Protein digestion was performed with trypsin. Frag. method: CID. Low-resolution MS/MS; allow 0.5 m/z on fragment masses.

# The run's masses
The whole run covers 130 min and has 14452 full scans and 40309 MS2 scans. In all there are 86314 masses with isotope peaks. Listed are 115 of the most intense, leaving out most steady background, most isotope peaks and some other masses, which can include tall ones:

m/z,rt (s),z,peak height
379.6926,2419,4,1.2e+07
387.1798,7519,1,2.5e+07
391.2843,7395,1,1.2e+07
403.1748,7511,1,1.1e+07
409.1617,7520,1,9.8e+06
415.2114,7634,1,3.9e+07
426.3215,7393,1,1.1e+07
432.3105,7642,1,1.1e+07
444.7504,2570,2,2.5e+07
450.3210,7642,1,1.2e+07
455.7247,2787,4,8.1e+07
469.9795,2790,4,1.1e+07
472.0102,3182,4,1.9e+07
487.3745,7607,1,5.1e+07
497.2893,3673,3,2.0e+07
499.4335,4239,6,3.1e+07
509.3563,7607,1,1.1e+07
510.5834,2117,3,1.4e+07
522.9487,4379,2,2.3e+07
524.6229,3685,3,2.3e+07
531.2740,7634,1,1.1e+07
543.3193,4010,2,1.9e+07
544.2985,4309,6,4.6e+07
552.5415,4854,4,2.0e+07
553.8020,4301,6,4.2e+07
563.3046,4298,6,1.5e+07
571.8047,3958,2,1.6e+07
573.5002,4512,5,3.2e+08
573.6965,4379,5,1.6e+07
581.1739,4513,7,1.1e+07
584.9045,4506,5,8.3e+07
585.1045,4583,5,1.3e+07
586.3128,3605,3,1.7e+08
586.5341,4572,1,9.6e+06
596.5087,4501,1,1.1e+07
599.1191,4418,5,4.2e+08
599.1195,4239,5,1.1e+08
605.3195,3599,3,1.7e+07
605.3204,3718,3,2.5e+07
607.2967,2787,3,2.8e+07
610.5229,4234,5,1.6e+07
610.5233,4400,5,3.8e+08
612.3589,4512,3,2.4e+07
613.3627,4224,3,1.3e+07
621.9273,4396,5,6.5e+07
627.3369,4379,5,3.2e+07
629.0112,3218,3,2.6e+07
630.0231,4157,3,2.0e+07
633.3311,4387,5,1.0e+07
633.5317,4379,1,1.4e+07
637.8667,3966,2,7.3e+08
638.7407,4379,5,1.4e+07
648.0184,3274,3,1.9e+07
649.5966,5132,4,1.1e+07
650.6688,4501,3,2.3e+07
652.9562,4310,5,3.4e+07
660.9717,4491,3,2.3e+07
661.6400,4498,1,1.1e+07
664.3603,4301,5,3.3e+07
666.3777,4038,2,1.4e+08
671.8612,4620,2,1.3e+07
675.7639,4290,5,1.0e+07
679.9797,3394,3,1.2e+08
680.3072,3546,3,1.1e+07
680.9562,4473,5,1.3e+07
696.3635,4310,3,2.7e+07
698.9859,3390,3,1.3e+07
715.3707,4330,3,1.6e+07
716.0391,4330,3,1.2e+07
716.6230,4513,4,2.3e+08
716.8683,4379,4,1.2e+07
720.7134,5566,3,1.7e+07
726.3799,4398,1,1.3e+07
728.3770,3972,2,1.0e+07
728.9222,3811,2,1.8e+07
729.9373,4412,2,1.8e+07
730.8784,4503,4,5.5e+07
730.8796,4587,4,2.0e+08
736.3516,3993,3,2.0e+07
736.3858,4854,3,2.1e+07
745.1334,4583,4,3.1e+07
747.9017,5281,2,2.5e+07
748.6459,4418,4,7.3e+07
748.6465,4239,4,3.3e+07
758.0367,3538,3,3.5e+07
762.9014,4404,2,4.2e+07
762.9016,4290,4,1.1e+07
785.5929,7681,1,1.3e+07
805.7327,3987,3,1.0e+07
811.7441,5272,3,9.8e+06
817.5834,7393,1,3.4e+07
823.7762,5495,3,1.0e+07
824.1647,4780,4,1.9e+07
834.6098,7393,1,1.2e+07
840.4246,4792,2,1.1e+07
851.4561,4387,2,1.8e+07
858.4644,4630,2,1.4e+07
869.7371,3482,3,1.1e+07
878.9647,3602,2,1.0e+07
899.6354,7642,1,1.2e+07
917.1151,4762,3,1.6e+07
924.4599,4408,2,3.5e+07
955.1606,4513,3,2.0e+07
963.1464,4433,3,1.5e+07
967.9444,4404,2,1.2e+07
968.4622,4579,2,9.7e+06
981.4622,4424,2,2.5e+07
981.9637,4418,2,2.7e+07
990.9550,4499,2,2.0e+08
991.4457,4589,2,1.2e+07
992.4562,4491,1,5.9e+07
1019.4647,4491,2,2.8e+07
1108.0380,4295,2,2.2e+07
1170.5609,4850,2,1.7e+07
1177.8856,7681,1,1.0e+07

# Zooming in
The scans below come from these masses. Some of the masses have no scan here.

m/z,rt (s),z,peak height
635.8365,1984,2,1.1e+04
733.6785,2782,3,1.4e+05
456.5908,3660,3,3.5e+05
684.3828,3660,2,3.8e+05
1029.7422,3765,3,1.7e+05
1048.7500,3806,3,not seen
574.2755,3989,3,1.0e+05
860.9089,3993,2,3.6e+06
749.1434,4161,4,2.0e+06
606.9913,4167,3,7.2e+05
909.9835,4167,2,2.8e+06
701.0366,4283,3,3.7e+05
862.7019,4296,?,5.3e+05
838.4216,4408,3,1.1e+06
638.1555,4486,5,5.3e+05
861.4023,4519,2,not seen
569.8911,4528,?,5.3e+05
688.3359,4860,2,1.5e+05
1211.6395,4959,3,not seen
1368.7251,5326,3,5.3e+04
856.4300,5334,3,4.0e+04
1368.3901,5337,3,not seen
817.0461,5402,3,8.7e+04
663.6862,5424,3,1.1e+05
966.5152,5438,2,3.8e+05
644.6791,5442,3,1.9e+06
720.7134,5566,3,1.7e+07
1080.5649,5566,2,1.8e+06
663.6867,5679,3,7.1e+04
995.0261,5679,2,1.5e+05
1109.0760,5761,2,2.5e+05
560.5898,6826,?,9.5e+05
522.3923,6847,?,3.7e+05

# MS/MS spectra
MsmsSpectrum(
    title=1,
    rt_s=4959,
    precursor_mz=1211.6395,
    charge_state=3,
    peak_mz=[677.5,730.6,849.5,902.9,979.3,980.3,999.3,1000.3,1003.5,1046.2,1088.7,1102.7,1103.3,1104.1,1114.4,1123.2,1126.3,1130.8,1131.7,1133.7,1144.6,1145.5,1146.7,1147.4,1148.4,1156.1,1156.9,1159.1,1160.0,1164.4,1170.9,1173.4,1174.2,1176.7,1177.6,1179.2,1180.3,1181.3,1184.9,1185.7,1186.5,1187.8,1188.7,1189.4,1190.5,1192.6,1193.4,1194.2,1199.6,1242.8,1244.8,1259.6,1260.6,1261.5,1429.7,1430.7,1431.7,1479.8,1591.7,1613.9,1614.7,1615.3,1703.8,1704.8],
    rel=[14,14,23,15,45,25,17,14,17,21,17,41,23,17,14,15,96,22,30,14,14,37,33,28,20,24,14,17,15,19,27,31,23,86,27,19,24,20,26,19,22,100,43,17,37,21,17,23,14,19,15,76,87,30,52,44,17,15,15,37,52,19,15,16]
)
Fragment assignments: no assignments
What it could be: no peptide assigned

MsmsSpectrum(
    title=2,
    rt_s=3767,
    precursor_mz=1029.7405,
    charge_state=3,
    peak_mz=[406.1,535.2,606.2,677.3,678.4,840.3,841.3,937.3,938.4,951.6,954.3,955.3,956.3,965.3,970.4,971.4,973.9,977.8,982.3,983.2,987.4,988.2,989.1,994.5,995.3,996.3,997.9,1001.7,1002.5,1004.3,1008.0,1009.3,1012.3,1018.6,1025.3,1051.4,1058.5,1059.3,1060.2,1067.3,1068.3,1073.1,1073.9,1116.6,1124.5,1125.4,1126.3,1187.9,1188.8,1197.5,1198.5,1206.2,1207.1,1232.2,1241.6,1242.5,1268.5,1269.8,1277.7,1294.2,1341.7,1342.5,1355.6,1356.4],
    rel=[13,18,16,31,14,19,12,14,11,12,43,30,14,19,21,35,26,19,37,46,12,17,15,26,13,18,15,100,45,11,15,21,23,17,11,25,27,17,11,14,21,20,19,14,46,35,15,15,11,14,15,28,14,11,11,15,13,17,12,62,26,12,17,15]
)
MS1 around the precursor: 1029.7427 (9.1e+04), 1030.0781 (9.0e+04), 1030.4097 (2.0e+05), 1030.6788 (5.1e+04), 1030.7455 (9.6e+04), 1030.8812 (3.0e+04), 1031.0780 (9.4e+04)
Fragment assignments: y3 = 406.1; y4 = 535.2; y5 = 606.2; y6 = 677.3; y7 = 840.3; y8 = 954.3; y9 = 1025.3; y10 = 1124.5; y18++ = 1051.4; y23++ = 1355.6; b8 = 987.4; b16++ = 982.3; b18++ = 1067.3; b20++ = 1206.2; b21++ = 1241.6; b23++ = 1341.7; b18-H2O++ = 1058.5; y24+++ or y8-NH3 = 937.3; y6 13C = 678.4; y7 13C = 841.3; y8 13C = 955.3; y10 13C = 1125.4
What it could be:
  YDVC(+57.02)SC(+57.02)SDSRDC(+57.02)LC(+57.02)NAVANYAAEC(+57.02)AR	fairly confident

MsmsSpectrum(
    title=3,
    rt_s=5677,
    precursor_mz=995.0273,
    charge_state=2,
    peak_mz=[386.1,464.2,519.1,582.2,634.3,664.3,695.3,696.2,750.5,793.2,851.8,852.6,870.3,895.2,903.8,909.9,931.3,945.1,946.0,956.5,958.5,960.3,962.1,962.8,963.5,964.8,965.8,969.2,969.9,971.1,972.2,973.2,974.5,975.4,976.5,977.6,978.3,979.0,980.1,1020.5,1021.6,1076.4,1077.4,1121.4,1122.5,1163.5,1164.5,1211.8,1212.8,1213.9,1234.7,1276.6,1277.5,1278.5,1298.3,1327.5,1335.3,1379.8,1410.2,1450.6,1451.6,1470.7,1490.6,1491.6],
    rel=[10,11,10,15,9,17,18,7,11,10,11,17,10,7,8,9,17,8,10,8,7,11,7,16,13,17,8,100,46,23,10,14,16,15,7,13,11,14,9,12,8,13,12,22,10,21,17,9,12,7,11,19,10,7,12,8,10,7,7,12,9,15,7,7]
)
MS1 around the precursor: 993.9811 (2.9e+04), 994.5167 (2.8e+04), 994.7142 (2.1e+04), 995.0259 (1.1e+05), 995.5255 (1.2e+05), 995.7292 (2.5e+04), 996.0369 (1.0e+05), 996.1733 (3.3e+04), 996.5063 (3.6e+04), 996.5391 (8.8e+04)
Fragment assignments: y3 = 519.1; y4 = 634.3; y8 = 1076.4; y9 = 1163.5; y10 = 1276.6; y12 = 1490.6; b3 = 386.1; b13 = 1470.7; b5-H2O or y9++ = 582.2; b6-H2O or y11++ = 695.3; y9 13C = 1164.5; y10 13C = 1277.5; y12 13C = 1491.6
What it could be:
  (+57.02)-NDVLTLLSSINKDWWK	fairly confident

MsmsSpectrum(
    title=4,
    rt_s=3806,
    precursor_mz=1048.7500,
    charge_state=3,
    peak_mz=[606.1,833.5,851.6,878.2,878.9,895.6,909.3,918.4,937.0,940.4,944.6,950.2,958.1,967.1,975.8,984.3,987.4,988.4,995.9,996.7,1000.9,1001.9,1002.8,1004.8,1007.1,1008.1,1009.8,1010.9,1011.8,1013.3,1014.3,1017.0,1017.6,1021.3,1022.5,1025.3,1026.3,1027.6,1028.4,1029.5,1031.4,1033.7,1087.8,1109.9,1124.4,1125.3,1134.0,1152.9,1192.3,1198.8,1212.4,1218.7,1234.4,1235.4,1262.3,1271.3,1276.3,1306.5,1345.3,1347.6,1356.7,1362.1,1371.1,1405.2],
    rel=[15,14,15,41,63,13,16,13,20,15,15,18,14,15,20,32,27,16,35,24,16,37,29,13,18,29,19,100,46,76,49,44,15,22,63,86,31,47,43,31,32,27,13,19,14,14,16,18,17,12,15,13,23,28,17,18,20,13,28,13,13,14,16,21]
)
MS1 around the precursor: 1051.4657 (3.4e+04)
Fragment assignments: no assignments
What it could be: no confident match

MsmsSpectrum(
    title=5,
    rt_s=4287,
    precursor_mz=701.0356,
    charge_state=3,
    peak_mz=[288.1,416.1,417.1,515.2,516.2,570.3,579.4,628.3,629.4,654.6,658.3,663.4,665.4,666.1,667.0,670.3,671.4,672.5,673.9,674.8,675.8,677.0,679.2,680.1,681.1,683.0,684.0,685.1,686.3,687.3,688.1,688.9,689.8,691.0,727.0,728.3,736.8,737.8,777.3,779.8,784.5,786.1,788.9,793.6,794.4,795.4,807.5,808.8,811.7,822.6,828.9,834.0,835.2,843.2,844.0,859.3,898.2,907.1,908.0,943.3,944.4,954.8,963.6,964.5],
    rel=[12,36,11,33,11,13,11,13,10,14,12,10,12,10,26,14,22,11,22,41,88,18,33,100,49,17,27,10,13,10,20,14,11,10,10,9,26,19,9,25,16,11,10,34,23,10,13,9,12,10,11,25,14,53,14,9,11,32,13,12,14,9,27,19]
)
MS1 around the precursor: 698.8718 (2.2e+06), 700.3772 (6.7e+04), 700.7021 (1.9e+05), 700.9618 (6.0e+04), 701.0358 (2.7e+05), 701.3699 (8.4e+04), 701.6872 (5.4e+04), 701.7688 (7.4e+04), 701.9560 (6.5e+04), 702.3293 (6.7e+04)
Fragment assignments: no assignments
What it could be: not identified

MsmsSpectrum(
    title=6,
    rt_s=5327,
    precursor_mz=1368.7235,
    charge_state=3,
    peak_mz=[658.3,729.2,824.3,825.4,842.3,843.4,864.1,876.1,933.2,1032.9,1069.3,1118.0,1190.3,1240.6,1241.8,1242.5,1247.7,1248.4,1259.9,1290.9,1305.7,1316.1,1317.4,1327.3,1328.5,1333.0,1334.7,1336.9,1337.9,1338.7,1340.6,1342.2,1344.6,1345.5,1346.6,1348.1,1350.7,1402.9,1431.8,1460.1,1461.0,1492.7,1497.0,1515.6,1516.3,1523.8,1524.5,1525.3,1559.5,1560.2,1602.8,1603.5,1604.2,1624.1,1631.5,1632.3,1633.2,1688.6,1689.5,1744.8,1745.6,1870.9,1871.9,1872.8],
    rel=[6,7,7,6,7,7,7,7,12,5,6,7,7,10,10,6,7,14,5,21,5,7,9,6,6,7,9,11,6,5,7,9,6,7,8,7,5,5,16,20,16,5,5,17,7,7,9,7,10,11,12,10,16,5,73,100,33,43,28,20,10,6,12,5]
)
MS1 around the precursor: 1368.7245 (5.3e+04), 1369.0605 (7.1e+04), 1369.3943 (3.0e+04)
Fragment assignments: y6 = 658.3; y17++ = 933.2; y21++ = 1118.0; y27++ = 1431.8; y28++ = 1460.1; y29++ = 1524.5; y30++ = 1560.2; y31++ = 1603.5; y32++ = 1632.3; y33++ = 1688.6; y34++ = 1744.8; y37++ = 1871.9; y37+++ = 1248.4; b7 = 729.2; b8 = 842.3; b13 = 1242.5; b30++ = 1497.0; y11 or y23++ = 1240.6; y38+++ or b26++ = 1290.9; y29-H2O++ or y29-NH3++ = 1515.6
What it could be:
  SFQGPVLIGSAQGGVNIEDVAAEN(+0.98)PEAIVKEPIDIVEGIK	doubtful

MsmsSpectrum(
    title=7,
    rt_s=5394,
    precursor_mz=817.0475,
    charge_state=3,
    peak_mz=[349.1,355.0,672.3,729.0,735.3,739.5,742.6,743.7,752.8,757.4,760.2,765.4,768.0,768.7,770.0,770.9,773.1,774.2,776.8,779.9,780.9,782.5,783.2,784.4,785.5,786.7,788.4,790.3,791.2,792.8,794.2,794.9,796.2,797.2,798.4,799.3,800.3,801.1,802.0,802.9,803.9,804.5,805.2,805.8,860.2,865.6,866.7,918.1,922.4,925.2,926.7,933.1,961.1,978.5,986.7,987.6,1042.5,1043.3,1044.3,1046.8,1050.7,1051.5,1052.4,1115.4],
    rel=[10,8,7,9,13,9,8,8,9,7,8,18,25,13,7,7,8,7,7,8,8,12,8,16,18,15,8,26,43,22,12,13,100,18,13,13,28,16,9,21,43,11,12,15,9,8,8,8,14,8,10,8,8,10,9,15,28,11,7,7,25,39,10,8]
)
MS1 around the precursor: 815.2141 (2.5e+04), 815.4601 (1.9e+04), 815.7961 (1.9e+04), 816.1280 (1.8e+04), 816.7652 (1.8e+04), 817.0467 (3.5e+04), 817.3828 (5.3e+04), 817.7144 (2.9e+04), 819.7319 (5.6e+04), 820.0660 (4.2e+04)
Fragment assignments: y6 = 860.2; y10++ = 672.3; y14++ = 922.4; y17++ = 1115.4; b2 = 349.1
What it could be:
  (+57.02)-YQQELEEEIKELYENFC(+57.02)K	doubtful

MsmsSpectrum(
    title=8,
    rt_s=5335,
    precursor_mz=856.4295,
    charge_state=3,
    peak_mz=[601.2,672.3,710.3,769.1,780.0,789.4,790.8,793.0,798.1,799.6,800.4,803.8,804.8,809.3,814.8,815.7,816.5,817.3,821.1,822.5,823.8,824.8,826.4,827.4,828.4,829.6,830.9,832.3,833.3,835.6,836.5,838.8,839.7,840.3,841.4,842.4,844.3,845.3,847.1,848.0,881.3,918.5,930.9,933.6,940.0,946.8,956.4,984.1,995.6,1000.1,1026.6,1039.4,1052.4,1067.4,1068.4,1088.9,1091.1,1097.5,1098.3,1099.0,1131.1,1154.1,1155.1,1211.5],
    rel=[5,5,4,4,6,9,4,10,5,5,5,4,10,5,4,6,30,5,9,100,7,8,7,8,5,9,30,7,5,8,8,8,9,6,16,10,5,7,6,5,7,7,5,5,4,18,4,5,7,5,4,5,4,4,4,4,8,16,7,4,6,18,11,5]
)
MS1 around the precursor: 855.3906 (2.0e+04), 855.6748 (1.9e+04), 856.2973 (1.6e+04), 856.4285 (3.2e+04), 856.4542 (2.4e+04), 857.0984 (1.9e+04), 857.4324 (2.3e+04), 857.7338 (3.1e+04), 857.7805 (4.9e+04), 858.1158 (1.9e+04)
Fragment assignments: y14++ = 804.8; b6 = 672.3; b8 = 844.3; b20++ = 1097.5; a8 = 816.5; y21++ or b21++ = 1154.1
What it could be:
  LFVQLAGDDM(+15.99)EVSATELMNILNK	fairly confident
  LFVQLAGDDMEVSATELM(+15.99)NILNK	doubtful
Too few site-determining ions to place the modification firmly.

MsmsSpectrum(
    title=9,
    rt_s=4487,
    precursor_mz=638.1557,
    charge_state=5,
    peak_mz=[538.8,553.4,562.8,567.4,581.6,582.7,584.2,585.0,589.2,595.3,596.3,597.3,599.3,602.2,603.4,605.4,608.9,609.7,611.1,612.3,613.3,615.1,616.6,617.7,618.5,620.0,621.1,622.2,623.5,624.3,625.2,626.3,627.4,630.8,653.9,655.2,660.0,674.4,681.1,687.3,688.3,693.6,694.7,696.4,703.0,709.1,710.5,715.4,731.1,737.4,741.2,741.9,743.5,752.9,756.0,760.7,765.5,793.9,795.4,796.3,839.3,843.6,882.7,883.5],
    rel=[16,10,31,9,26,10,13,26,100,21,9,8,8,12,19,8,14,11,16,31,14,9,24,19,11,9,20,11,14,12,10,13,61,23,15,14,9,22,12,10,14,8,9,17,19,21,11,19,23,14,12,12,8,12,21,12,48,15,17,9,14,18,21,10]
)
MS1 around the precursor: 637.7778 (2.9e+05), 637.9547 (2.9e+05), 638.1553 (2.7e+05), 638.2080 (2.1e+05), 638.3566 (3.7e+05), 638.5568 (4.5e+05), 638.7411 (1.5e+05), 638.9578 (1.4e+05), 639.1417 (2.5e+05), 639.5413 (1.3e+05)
Fragment assignments: y15++ = 839.3; y16++ = 882.7; y16+++ = 589.2; b12++ = 612.3
What it could be:
  GASIAHC(+57.02)PNSNLSLSSGLLNVLEVLKHKVK isolated at M+1	tentative

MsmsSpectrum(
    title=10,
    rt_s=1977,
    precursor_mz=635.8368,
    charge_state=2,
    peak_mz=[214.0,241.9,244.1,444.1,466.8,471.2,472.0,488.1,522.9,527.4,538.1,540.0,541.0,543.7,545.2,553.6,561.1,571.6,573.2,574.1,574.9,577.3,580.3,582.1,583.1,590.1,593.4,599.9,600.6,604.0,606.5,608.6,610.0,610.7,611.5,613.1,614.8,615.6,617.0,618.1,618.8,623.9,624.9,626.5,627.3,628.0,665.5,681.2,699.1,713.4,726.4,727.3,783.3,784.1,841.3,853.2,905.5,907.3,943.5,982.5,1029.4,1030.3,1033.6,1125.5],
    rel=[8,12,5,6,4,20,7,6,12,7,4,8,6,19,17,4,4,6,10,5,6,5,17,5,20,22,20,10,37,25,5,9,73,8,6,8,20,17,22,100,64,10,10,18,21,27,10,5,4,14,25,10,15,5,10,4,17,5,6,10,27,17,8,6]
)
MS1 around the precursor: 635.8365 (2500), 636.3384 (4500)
Fragment assignments: y4 = 471.2; y7 = 726.4; y8 = 841.3; y10 = 1029.4; b5 = 545.2; b7 = 713.4; y11-NH3 = 1125.5; a2 = 214.0; y4 13C = 472.0; y7 13C = 727.3; y10 13C = 1030.3
What it could be:
  (+57.02)-ALSTDPASPNLK	leaning

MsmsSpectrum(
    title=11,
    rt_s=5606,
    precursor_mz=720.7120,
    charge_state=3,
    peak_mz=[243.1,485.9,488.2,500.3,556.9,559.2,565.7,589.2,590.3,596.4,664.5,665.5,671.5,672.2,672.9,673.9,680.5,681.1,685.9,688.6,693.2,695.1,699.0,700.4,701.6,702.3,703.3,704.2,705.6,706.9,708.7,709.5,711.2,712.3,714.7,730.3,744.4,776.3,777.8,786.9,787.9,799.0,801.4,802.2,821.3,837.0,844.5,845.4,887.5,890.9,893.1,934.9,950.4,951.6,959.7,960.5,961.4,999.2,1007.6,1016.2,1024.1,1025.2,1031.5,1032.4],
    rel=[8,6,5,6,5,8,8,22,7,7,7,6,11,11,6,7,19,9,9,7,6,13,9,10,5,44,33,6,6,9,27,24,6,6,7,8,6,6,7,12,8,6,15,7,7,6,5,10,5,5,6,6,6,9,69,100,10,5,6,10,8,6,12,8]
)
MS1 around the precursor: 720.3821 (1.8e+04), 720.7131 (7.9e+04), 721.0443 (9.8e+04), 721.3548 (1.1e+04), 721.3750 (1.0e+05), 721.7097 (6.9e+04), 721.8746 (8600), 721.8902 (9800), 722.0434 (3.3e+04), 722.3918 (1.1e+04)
Fragment assignments: y5 = 589.2; y6 = 702.3; y7 = 801.4; y14++ = 844.5; y16++ = 959.7; y17++ = 1024.1; b2 = 243.1; b9++ = 565.7; b11++ = 680.5; b12++ = 730.3; b13++ = 786.9; b17++ = 1007.6; b11-H2O++ = 671.5; y5 13C = 590.3; y7 13C = 802.2
What it could be:
  IETELRDIC(+57.02)NDVLSLLEK	confident

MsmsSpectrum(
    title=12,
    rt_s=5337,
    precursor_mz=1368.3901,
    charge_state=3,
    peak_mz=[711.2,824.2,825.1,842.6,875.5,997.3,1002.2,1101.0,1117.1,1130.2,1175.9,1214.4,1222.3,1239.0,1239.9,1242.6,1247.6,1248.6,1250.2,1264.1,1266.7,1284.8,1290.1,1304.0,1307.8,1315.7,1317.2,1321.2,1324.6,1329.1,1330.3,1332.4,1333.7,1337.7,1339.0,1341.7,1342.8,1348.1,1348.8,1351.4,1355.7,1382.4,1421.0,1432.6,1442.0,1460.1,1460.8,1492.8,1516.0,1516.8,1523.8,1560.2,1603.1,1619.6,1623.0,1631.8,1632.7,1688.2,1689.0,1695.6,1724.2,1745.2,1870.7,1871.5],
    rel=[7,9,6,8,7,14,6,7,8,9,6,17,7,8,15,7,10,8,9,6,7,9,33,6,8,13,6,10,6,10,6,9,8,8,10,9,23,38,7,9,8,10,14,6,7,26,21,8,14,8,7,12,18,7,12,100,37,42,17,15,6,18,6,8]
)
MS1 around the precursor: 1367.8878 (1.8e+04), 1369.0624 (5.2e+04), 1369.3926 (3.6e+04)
Fragment assignments: y16++ = 875.5; y18++ = 997.3; y23++ = 1239.9; y28++ = 1460.1; y31++ = 1603.1; y32++ = 1631.8; y33++ = 1688.2; y37++ = 1871.5; b8 = 842.6; b13 = 1242.6; b29++ = 1432.6; b27-H2O++ = 1317.2
What it could be:
  SFQGPVLIGSAQGGVNIEDVAAENPEAIVKEPIDIVEGIK	fairly confident

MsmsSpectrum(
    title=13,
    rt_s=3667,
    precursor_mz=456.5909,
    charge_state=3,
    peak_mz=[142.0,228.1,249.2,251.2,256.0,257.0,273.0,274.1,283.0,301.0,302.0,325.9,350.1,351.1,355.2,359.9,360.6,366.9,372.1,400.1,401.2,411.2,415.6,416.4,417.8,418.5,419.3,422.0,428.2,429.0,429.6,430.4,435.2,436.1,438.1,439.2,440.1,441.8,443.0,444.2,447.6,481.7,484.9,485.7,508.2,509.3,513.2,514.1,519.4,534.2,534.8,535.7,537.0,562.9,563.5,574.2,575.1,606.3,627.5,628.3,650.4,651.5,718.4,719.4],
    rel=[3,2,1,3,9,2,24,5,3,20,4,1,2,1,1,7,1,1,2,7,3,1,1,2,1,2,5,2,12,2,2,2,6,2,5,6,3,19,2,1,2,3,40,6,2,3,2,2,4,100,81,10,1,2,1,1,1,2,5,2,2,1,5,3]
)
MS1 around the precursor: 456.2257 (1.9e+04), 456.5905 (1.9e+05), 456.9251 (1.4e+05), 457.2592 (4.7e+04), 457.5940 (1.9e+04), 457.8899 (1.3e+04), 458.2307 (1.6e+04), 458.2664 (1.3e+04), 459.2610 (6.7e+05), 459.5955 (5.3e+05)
Fragment assignments: y4 = 508.2; y6 = 718.4; y6++ = 359.9; y7++ = 428.2; y8++ = 484.9; y9++ = 534.2; y10++ = 627.5; b2 = 301.0; b3 = 400.1; b2-H2O = 283.0; a2 = 273.0
What it could be:
  (+57.02)-GWVIHPLGLYR	fairly confident

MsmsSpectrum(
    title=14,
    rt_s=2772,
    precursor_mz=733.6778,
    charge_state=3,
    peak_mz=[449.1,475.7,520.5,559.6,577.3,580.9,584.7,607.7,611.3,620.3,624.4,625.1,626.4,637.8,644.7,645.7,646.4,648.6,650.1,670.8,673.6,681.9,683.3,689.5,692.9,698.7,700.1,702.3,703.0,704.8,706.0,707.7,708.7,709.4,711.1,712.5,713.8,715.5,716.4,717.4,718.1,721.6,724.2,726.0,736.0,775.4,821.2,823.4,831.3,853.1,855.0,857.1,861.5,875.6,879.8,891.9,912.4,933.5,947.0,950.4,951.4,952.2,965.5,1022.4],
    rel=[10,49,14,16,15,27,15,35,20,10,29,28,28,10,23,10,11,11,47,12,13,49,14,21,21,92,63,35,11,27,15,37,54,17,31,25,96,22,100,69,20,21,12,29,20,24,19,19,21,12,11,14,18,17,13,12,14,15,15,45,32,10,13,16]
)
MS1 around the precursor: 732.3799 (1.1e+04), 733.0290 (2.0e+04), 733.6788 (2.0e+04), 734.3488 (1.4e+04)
Fragment assignments: y3 = 449.1; y4 = 577.3; y7 = 950.4; y7++ = 475.7; y9++ = 580.9; y10++ = 624.4; y12++ = 709.4; b9++ = 520.5; y7 13C = 951.4
What it could be:
  FEAC(+57.02)HHAVSPLPYLQNC(+57.02)R	confident

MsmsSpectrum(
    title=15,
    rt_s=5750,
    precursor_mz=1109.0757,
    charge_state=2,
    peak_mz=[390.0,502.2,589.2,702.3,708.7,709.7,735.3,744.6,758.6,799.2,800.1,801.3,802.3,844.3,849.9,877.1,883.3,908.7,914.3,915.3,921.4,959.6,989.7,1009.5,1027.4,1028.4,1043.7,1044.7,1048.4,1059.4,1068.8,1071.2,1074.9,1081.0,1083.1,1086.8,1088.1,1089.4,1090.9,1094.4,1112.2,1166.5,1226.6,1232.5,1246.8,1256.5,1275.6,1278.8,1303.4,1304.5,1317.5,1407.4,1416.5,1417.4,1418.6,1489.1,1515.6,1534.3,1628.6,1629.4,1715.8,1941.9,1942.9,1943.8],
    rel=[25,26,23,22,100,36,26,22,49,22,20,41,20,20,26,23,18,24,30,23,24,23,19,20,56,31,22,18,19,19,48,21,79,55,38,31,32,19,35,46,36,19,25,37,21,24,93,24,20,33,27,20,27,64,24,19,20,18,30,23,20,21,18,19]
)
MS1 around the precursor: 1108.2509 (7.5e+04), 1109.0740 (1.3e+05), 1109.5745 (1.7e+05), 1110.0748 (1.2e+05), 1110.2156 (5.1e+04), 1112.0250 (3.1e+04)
Relative to scan 11, the neutral mass is about 57.02 Da heavier. The peaks in common include that scan's y5, y6, y7, y14++ and y16++. Moved by the same mass, divided by the ion's charge: that scan's b11++ to 708.7.
Fragment assignments: y4 = 502.2; y5 = 589.2; y6 = 702.3; y7 = 801.3; y11 = 1303.4; y12 = 1418.6; y14++ = 844.3; y16++ = 959.6; b6 = 799.2; b7 = 914.3; b8 = 1027.4; b11 = 1416.5; b11++ = 708.7; b12 = 1515.6; b13 = 1628.6; b14 = 1715.8; b16 = 1941.9; b8-H2O = 1009.5; y7 13C = 802.3; b7 13C = 915.3; b8 13C = 1028.4; b13 13C = 1629.4; b16 13C = 1942.9
What it could be:
  (+57.02)-IETELRDIC(+57.02)NDVLSLLEK	tentative
  IE(+57.02)TELRDIC(+57.02)NDVLSLLEK	doubtful
Too few site-determining ions to place the modification firmly.

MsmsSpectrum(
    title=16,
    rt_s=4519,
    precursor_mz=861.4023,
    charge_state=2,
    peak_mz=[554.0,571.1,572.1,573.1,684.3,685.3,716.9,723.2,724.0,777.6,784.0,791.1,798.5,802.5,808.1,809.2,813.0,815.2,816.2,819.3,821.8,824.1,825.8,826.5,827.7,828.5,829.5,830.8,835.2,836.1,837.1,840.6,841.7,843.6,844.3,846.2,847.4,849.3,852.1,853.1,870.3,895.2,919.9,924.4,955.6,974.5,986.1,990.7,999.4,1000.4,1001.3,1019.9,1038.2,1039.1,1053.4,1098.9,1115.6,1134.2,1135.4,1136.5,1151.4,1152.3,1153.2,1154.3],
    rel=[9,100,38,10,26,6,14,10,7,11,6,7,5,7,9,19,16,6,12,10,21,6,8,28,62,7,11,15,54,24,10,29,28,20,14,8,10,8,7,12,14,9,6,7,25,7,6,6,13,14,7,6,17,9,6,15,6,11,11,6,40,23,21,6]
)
Fragment assignments: y5 = 571.1; y6 = 684.3; y7 = 870.3; y8 = 999.4; b6 = 723.2; b7 = 852.1; b8 = 1038.2; b9 = 1151.4; b7-NH3 = 835.2; b9-NH3 = 1134.2; y5 13C = 572.1; y6 13C = 685.3; b7-NH3 13C = 836.1; b8 13C = 1039.1; b9 13C = 1152.3
What it could be:
  NSN(+0.98)C(+57.02)FVEWIPNNVK	doubtful
  N(+0.98)SNC(+57.02)FVEWIPNNVK	doubtful
Too few site-determining ions to place the modification firmly.

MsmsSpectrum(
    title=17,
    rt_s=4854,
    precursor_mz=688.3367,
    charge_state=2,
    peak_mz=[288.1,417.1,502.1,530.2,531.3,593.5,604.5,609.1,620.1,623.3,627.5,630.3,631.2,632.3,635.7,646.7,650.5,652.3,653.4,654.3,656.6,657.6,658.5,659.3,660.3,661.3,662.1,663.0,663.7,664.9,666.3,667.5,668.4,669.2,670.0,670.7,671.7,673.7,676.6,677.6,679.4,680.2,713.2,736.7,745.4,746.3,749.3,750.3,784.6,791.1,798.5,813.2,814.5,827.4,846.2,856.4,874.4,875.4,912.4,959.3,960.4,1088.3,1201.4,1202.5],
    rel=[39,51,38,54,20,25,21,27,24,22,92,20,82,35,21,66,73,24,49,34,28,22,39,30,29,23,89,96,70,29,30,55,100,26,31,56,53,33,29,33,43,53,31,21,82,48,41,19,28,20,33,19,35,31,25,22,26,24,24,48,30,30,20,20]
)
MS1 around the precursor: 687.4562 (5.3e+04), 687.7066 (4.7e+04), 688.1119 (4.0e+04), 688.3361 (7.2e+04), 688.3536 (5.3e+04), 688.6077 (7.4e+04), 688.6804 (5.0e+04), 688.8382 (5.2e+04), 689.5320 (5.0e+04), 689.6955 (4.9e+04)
Fragment assignments: y2 = 288.1; y3 = 417.1; y4 = 530.2; y5 = 658.5; y6 = 745.4; y7 = 874.4; y9++ = 604.5; b4 = 502.1; b5 = 631.2; b7 = 846.2; b8 = 959.3; b9 = 1088.3; b10 = 1201.4; y7-H2O = 856.4; precursor-H2O++ = 679.4; y4 13C = 531.3; b5 13C = 632.3; y6 13C = 746.3; b8 13C = 960.4
What it could be:
  (-17.03)-QGFWESQLELR	confident

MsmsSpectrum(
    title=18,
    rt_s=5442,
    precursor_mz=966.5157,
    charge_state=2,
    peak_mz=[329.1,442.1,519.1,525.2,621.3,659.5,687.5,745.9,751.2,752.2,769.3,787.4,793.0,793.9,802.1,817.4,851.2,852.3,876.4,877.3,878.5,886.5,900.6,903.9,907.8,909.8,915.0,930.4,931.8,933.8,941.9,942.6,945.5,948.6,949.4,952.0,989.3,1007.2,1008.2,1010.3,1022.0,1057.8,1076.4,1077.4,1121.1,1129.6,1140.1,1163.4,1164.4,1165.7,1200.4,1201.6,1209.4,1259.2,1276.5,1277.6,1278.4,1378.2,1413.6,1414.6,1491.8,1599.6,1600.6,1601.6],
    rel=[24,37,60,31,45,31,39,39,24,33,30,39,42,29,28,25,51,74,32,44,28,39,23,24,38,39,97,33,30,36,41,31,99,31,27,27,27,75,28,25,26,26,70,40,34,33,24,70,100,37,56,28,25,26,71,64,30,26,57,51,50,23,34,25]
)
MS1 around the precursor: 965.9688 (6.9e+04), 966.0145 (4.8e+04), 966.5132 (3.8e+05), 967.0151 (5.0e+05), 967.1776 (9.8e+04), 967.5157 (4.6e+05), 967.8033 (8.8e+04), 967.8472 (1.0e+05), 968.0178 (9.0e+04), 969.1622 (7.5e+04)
Against scan 3, the neutral mass is about 57.02 Da lighter. The peaks in common include scan 3's y3, y8, y9 and y10. Shifted by that mass: scan 3's b3 to 329.1, b13 to 1413.6.
Fragment assignments: y3 = 519.1; y6 = 876.4; y7 = 989.3; y8 = 1076.4; y9 = 1163.4; y10 = 1276.5; y12++ = 745.9; b3 = 329.1; b4 = 442.1; b7 = 769.3; b13 = 1413.6; b14 = 1599.6; y15-H2O++ = 900.6; b5-H2O = 525.2; b7-H2O = 751.2; y8 13C = 1077.4; y10 13C = 1277.6; b13 13C = 1414.6
What it could be:
  NDVLTLLSSINKDWWK	confident

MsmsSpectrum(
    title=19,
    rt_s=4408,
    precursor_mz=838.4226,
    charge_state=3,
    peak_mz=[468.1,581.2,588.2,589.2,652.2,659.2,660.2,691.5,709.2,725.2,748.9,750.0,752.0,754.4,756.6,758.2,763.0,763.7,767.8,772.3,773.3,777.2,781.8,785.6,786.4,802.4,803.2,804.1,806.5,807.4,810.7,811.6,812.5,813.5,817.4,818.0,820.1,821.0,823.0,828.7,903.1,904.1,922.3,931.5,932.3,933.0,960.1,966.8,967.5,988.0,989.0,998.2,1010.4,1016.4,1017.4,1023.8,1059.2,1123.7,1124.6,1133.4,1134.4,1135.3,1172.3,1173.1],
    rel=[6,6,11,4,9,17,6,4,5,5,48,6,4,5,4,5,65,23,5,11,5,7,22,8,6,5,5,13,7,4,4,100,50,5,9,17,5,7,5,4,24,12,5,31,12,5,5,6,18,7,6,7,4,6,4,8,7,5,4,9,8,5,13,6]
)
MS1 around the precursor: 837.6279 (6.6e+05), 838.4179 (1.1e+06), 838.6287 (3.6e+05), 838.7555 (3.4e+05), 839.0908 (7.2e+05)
Fragment assignments: y7 = 804.1; y13++ = 748.9; y17++ = 931.5; y18++ = 966.8; y22++ = 1172.3; y22+++ = 781.8; b4 = 468.1; b5 = 581.2; b6 = 652.2; b7 = 709.2; y16++ or b9 = 903.1
What it could be:
  (+57.02)-IPEALAGPPNDFGLFLSDDDPKK	fairly confident

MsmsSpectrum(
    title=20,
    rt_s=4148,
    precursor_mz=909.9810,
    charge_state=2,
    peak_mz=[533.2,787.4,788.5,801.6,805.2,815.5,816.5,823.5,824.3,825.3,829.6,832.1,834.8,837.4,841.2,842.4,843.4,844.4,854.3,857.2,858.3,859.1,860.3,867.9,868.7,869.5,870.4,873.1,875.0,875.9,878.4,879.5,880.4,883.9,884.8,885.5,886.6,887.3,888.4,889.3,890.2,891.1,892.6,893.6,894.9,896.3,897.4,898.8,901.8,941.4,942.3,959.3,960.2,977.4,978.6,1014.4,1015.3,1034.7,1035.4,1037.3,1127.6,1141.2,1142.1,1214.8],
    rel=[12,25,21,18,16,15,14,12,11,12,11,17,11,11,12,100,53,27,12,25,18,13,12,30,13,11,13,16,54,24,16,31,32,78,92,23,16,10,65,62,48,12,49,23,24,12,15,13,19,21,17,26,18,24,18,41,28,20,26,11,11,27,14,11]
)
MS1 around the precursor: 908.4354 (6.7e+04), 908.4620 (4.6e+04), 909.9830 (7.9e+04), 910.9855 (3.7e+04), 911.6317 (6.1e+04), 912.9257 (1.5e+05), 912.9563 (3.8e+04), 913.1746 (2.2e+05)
Fragment assignments: y5 = 533.2; y8 = 842.4; y10 = 1014.4; y11 = 1127.6; y12 = 1214.8; b7 = 805.2; b9 = 977.4; b7-H2O = 787.4; b8-H2O = 888.4; b9-H2O = 959.3; y8 13C = 843.4; b9-H2O 13C = 960.2; b9 13C = 978.6; y10 13C = 1015.3
What it could be:
  SIQEFSLTAPLVAESAR	fairly confident

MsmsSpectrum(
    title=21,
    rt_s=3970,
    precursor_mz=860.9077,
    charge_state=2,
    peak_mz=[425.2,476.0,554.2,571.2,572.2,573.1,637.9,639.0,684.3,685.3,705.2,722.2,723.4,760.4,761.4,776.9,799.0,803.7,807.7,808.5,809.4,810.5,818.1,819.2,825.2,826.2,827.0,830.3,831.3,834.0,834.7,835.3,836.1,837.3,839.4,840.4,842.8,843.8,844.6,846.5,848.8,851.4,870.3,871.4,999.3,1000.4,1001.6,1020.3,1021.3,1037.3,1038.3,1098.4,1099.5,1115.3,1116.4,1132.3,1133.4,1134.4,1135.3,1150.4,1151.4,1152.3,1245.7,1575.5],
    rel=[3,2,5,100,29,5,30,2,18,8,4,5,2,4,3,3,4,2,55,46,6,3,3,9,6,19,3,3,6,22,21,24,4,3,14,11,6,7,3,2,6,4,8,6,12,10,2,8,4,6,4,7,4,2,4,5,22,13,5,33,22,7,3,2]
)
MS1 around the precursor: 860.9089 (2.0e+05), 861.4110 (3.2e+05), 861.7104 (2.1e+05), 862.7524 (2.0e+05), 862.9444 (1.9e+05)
Fragment assignments: y5 = 571.2; y6 = 684.3; y7 = 870.3; y8 = 999.3; y9 = 1098.4; y10 = 1245.7; y12++ = 760.4; b4 = 476.0; b6 = 722.2; b8 = 1037.3; b9 = 1150.4; y5-NH3 = 554.2; b6-NH3 = 705.2; b7-NH3 = 834.0; b8-NH3 = 1020.3; b9-H2O = 1132.3; b9-NH3 = 1133.4; y5 13C = 572.2; y6 13C = 685.3; b6 13C = 723.4; y8 13C = 1000.4; b8-NH3 13C = 1021.3; b8 13C = 1038.3; y9 13C = 1099.5; b9-NH3 13C = 1134.4; b9 13C = 1151.4
What it could be:
  NSNC(+57.02)FVEWIPNNVK	confident

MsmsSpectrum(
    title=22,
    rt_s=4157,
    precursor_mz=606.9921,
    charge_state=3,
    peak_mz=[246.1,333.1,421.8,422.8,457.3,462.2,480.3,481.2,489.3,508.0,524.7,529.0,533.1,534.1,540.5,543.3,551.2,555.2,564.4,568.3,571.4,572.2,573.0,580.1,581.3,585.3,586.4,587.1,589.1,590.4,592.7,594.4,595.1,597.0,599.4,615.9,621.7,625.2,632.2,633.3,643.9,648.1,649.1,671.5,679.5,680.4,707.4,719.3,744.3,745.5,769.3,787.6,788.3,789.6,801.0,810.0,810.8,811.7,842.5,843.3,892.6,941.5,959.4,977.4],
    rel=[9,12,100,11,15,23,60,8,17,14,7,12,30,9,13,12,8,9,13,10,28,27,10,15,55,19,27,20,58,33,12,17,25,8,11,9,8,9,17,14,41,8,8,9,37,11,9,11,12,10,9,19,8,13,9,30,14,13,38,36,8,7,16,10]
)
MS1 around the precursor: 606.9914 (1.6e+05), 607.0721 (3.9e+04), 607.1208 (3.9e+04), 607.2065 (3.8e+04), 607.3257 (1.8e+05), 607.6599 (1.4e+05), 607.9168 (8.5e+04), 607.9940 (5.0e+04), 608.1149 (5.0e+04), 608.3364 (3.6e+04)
Same neutral mass as scan 20, in a different charge state and at about the same time. The peaks in common include that scan's b9, y5 and y8.
Fragment assignments: y2 = 246.1; y3 = 333.1; y4 = 462.2; y5 = 533.1; y6 = 632.2; y8 = 842.5; y8++ = 421.8; y9++ = 457.3; y10++ = 508.0; y11++ = 564.4; y15++ = 810.0; b9 = 977.4; b9++ = 489.3; b11++ = 594.4; b12++ = 643.9; b13++ = 679.5; b15++ = 787.6; b7-NH3 = 788.3; b9-H2O++ = 480.3; y5 13C = 534.1
What it could be:
  SIQEFSLTAPLVAESAR	confident

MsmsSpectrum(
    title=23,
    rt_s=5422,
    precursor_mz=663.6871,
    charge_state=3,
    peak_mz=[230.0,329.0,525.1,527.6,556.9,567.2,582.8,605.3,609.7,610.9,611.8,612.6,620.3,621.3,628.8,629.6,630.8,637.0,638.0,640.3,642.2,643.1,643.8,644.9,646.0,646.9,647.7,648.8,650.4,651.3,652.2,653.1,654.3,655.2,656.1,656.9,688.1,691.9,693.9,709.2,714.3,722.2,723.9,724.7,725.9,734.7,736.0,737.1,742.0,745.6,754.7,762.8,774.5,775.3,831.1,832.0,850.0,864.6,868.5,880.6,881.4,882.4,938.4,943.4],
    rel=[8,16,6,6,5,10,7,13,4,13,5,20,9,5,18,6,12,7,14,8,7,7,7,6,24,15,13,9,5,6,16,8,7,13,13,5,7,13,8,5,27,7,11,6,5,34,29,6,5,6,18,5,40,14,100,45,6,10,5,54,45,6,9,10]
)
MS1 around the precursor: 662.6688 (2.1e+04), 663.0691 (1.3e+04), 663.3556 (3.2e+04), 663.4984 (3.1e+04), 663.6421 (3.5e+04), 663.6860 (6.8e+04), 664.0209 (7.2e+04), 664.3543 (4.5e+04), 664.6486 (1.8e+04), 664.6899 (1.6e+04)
Fragment assignments: y8++ = 567.2; y9++ = 610.9; y11++ = 723.9; y12++ = 774.5; y13++ = 831.1; y14++ = 880.6; y15++ = 938.4; b2 = 230.0; b9 = 943.4; b13++ = 736.0; b3 or b6++ = 329.0
What it could be:
  NDVLTLLSSINKD(+57.02)WWK	tentative
  NDVLTLLSSINK(+57.02)DWWK	doubtful
Too few site-determining ions to place the modification firmly.

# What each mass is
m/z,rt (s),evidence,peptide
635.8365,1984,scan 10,(+57.02)-ALSTDPASPNLK (uncertain)
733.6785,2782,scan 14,FEAC(+57.02)HHAVSPLPYLQNC(+57.02)R
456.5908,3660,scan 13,(+57.02)-GWVIHPLGLYR
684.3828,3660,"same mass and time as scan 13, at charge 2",(+57.02)-GWVIHPLGLYR
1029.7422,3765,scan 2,YDVC(+57.02)SC(+57.02)SDSRDC(+57.02)LC(+57.02)NAVANYAAEC(+57.02)AR
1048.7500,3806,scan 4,unknown
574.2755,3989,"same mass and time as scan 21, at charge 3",NSNC(+57.02)FVEWIPNNVK
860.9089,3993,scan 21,NSNC(+57.02)FVEWIPNNVK
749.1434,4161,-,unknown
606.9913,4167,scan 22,SIQEFSLTAPLVAESAR
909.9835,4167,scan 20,SIQEFSLTAPLVAESAR
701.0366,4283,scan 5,unknown
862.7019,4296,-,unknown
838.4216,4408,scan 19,(+57.02)-IPEALAGPPNDFGLFLSDDDPKK
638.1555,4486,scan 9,GASIAHC(+57.02)PNSNLSLSSGLLNVLEVLKHKVK isolated at M+1 (uncertain)
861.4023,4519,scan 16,NSN(+0.98)C(+57.02)FVEWIPNNVK (only a guess)
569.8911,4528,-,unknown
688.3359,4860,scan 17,(-17.03)-QGFWESQLELR
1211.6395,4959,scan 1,unknown
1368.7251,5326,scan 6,SFQGPVLIGSAQGGVNIEDVAAEN(+0.98)PEAIVKEPIDIVEGIK (only a guess)
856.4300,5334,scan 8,LFVQLAGDDM(+15.99)EVSATELMNILNK (site uncertain)
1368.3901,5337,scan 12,SFQGPVLIGSAQGGVNIEDVAAENPEAIVKEPIDIVEGIK
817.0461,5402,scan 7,(+57.02)-YQQELEEEIKELYENFC(+57.02)K (only a guess)
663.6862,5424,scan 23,NDVLTLLSSINKD(+57.02)WWK (only a guess)
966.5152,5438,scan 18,NDVLTLLSSINKDWWK
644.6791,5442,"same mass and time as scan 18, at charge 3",NDVLTLLSSINKDWWK
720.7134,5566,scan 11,IETELRDIC(+57.02)NDVLSLLEK
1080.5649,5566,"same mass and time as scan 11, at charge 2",IETELRDIC(+57.02)NDVLSLLEK
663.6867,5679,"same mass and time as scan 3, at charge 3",(+57.02)-NDVLTLLSSINKDWWK
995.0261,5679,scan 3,(+57.02)-NDVLTLLSSINKDWWK
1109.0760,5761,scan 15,(+57.02)-IETELRDIC(+57.02)NDVLSLLEK (uncertain)
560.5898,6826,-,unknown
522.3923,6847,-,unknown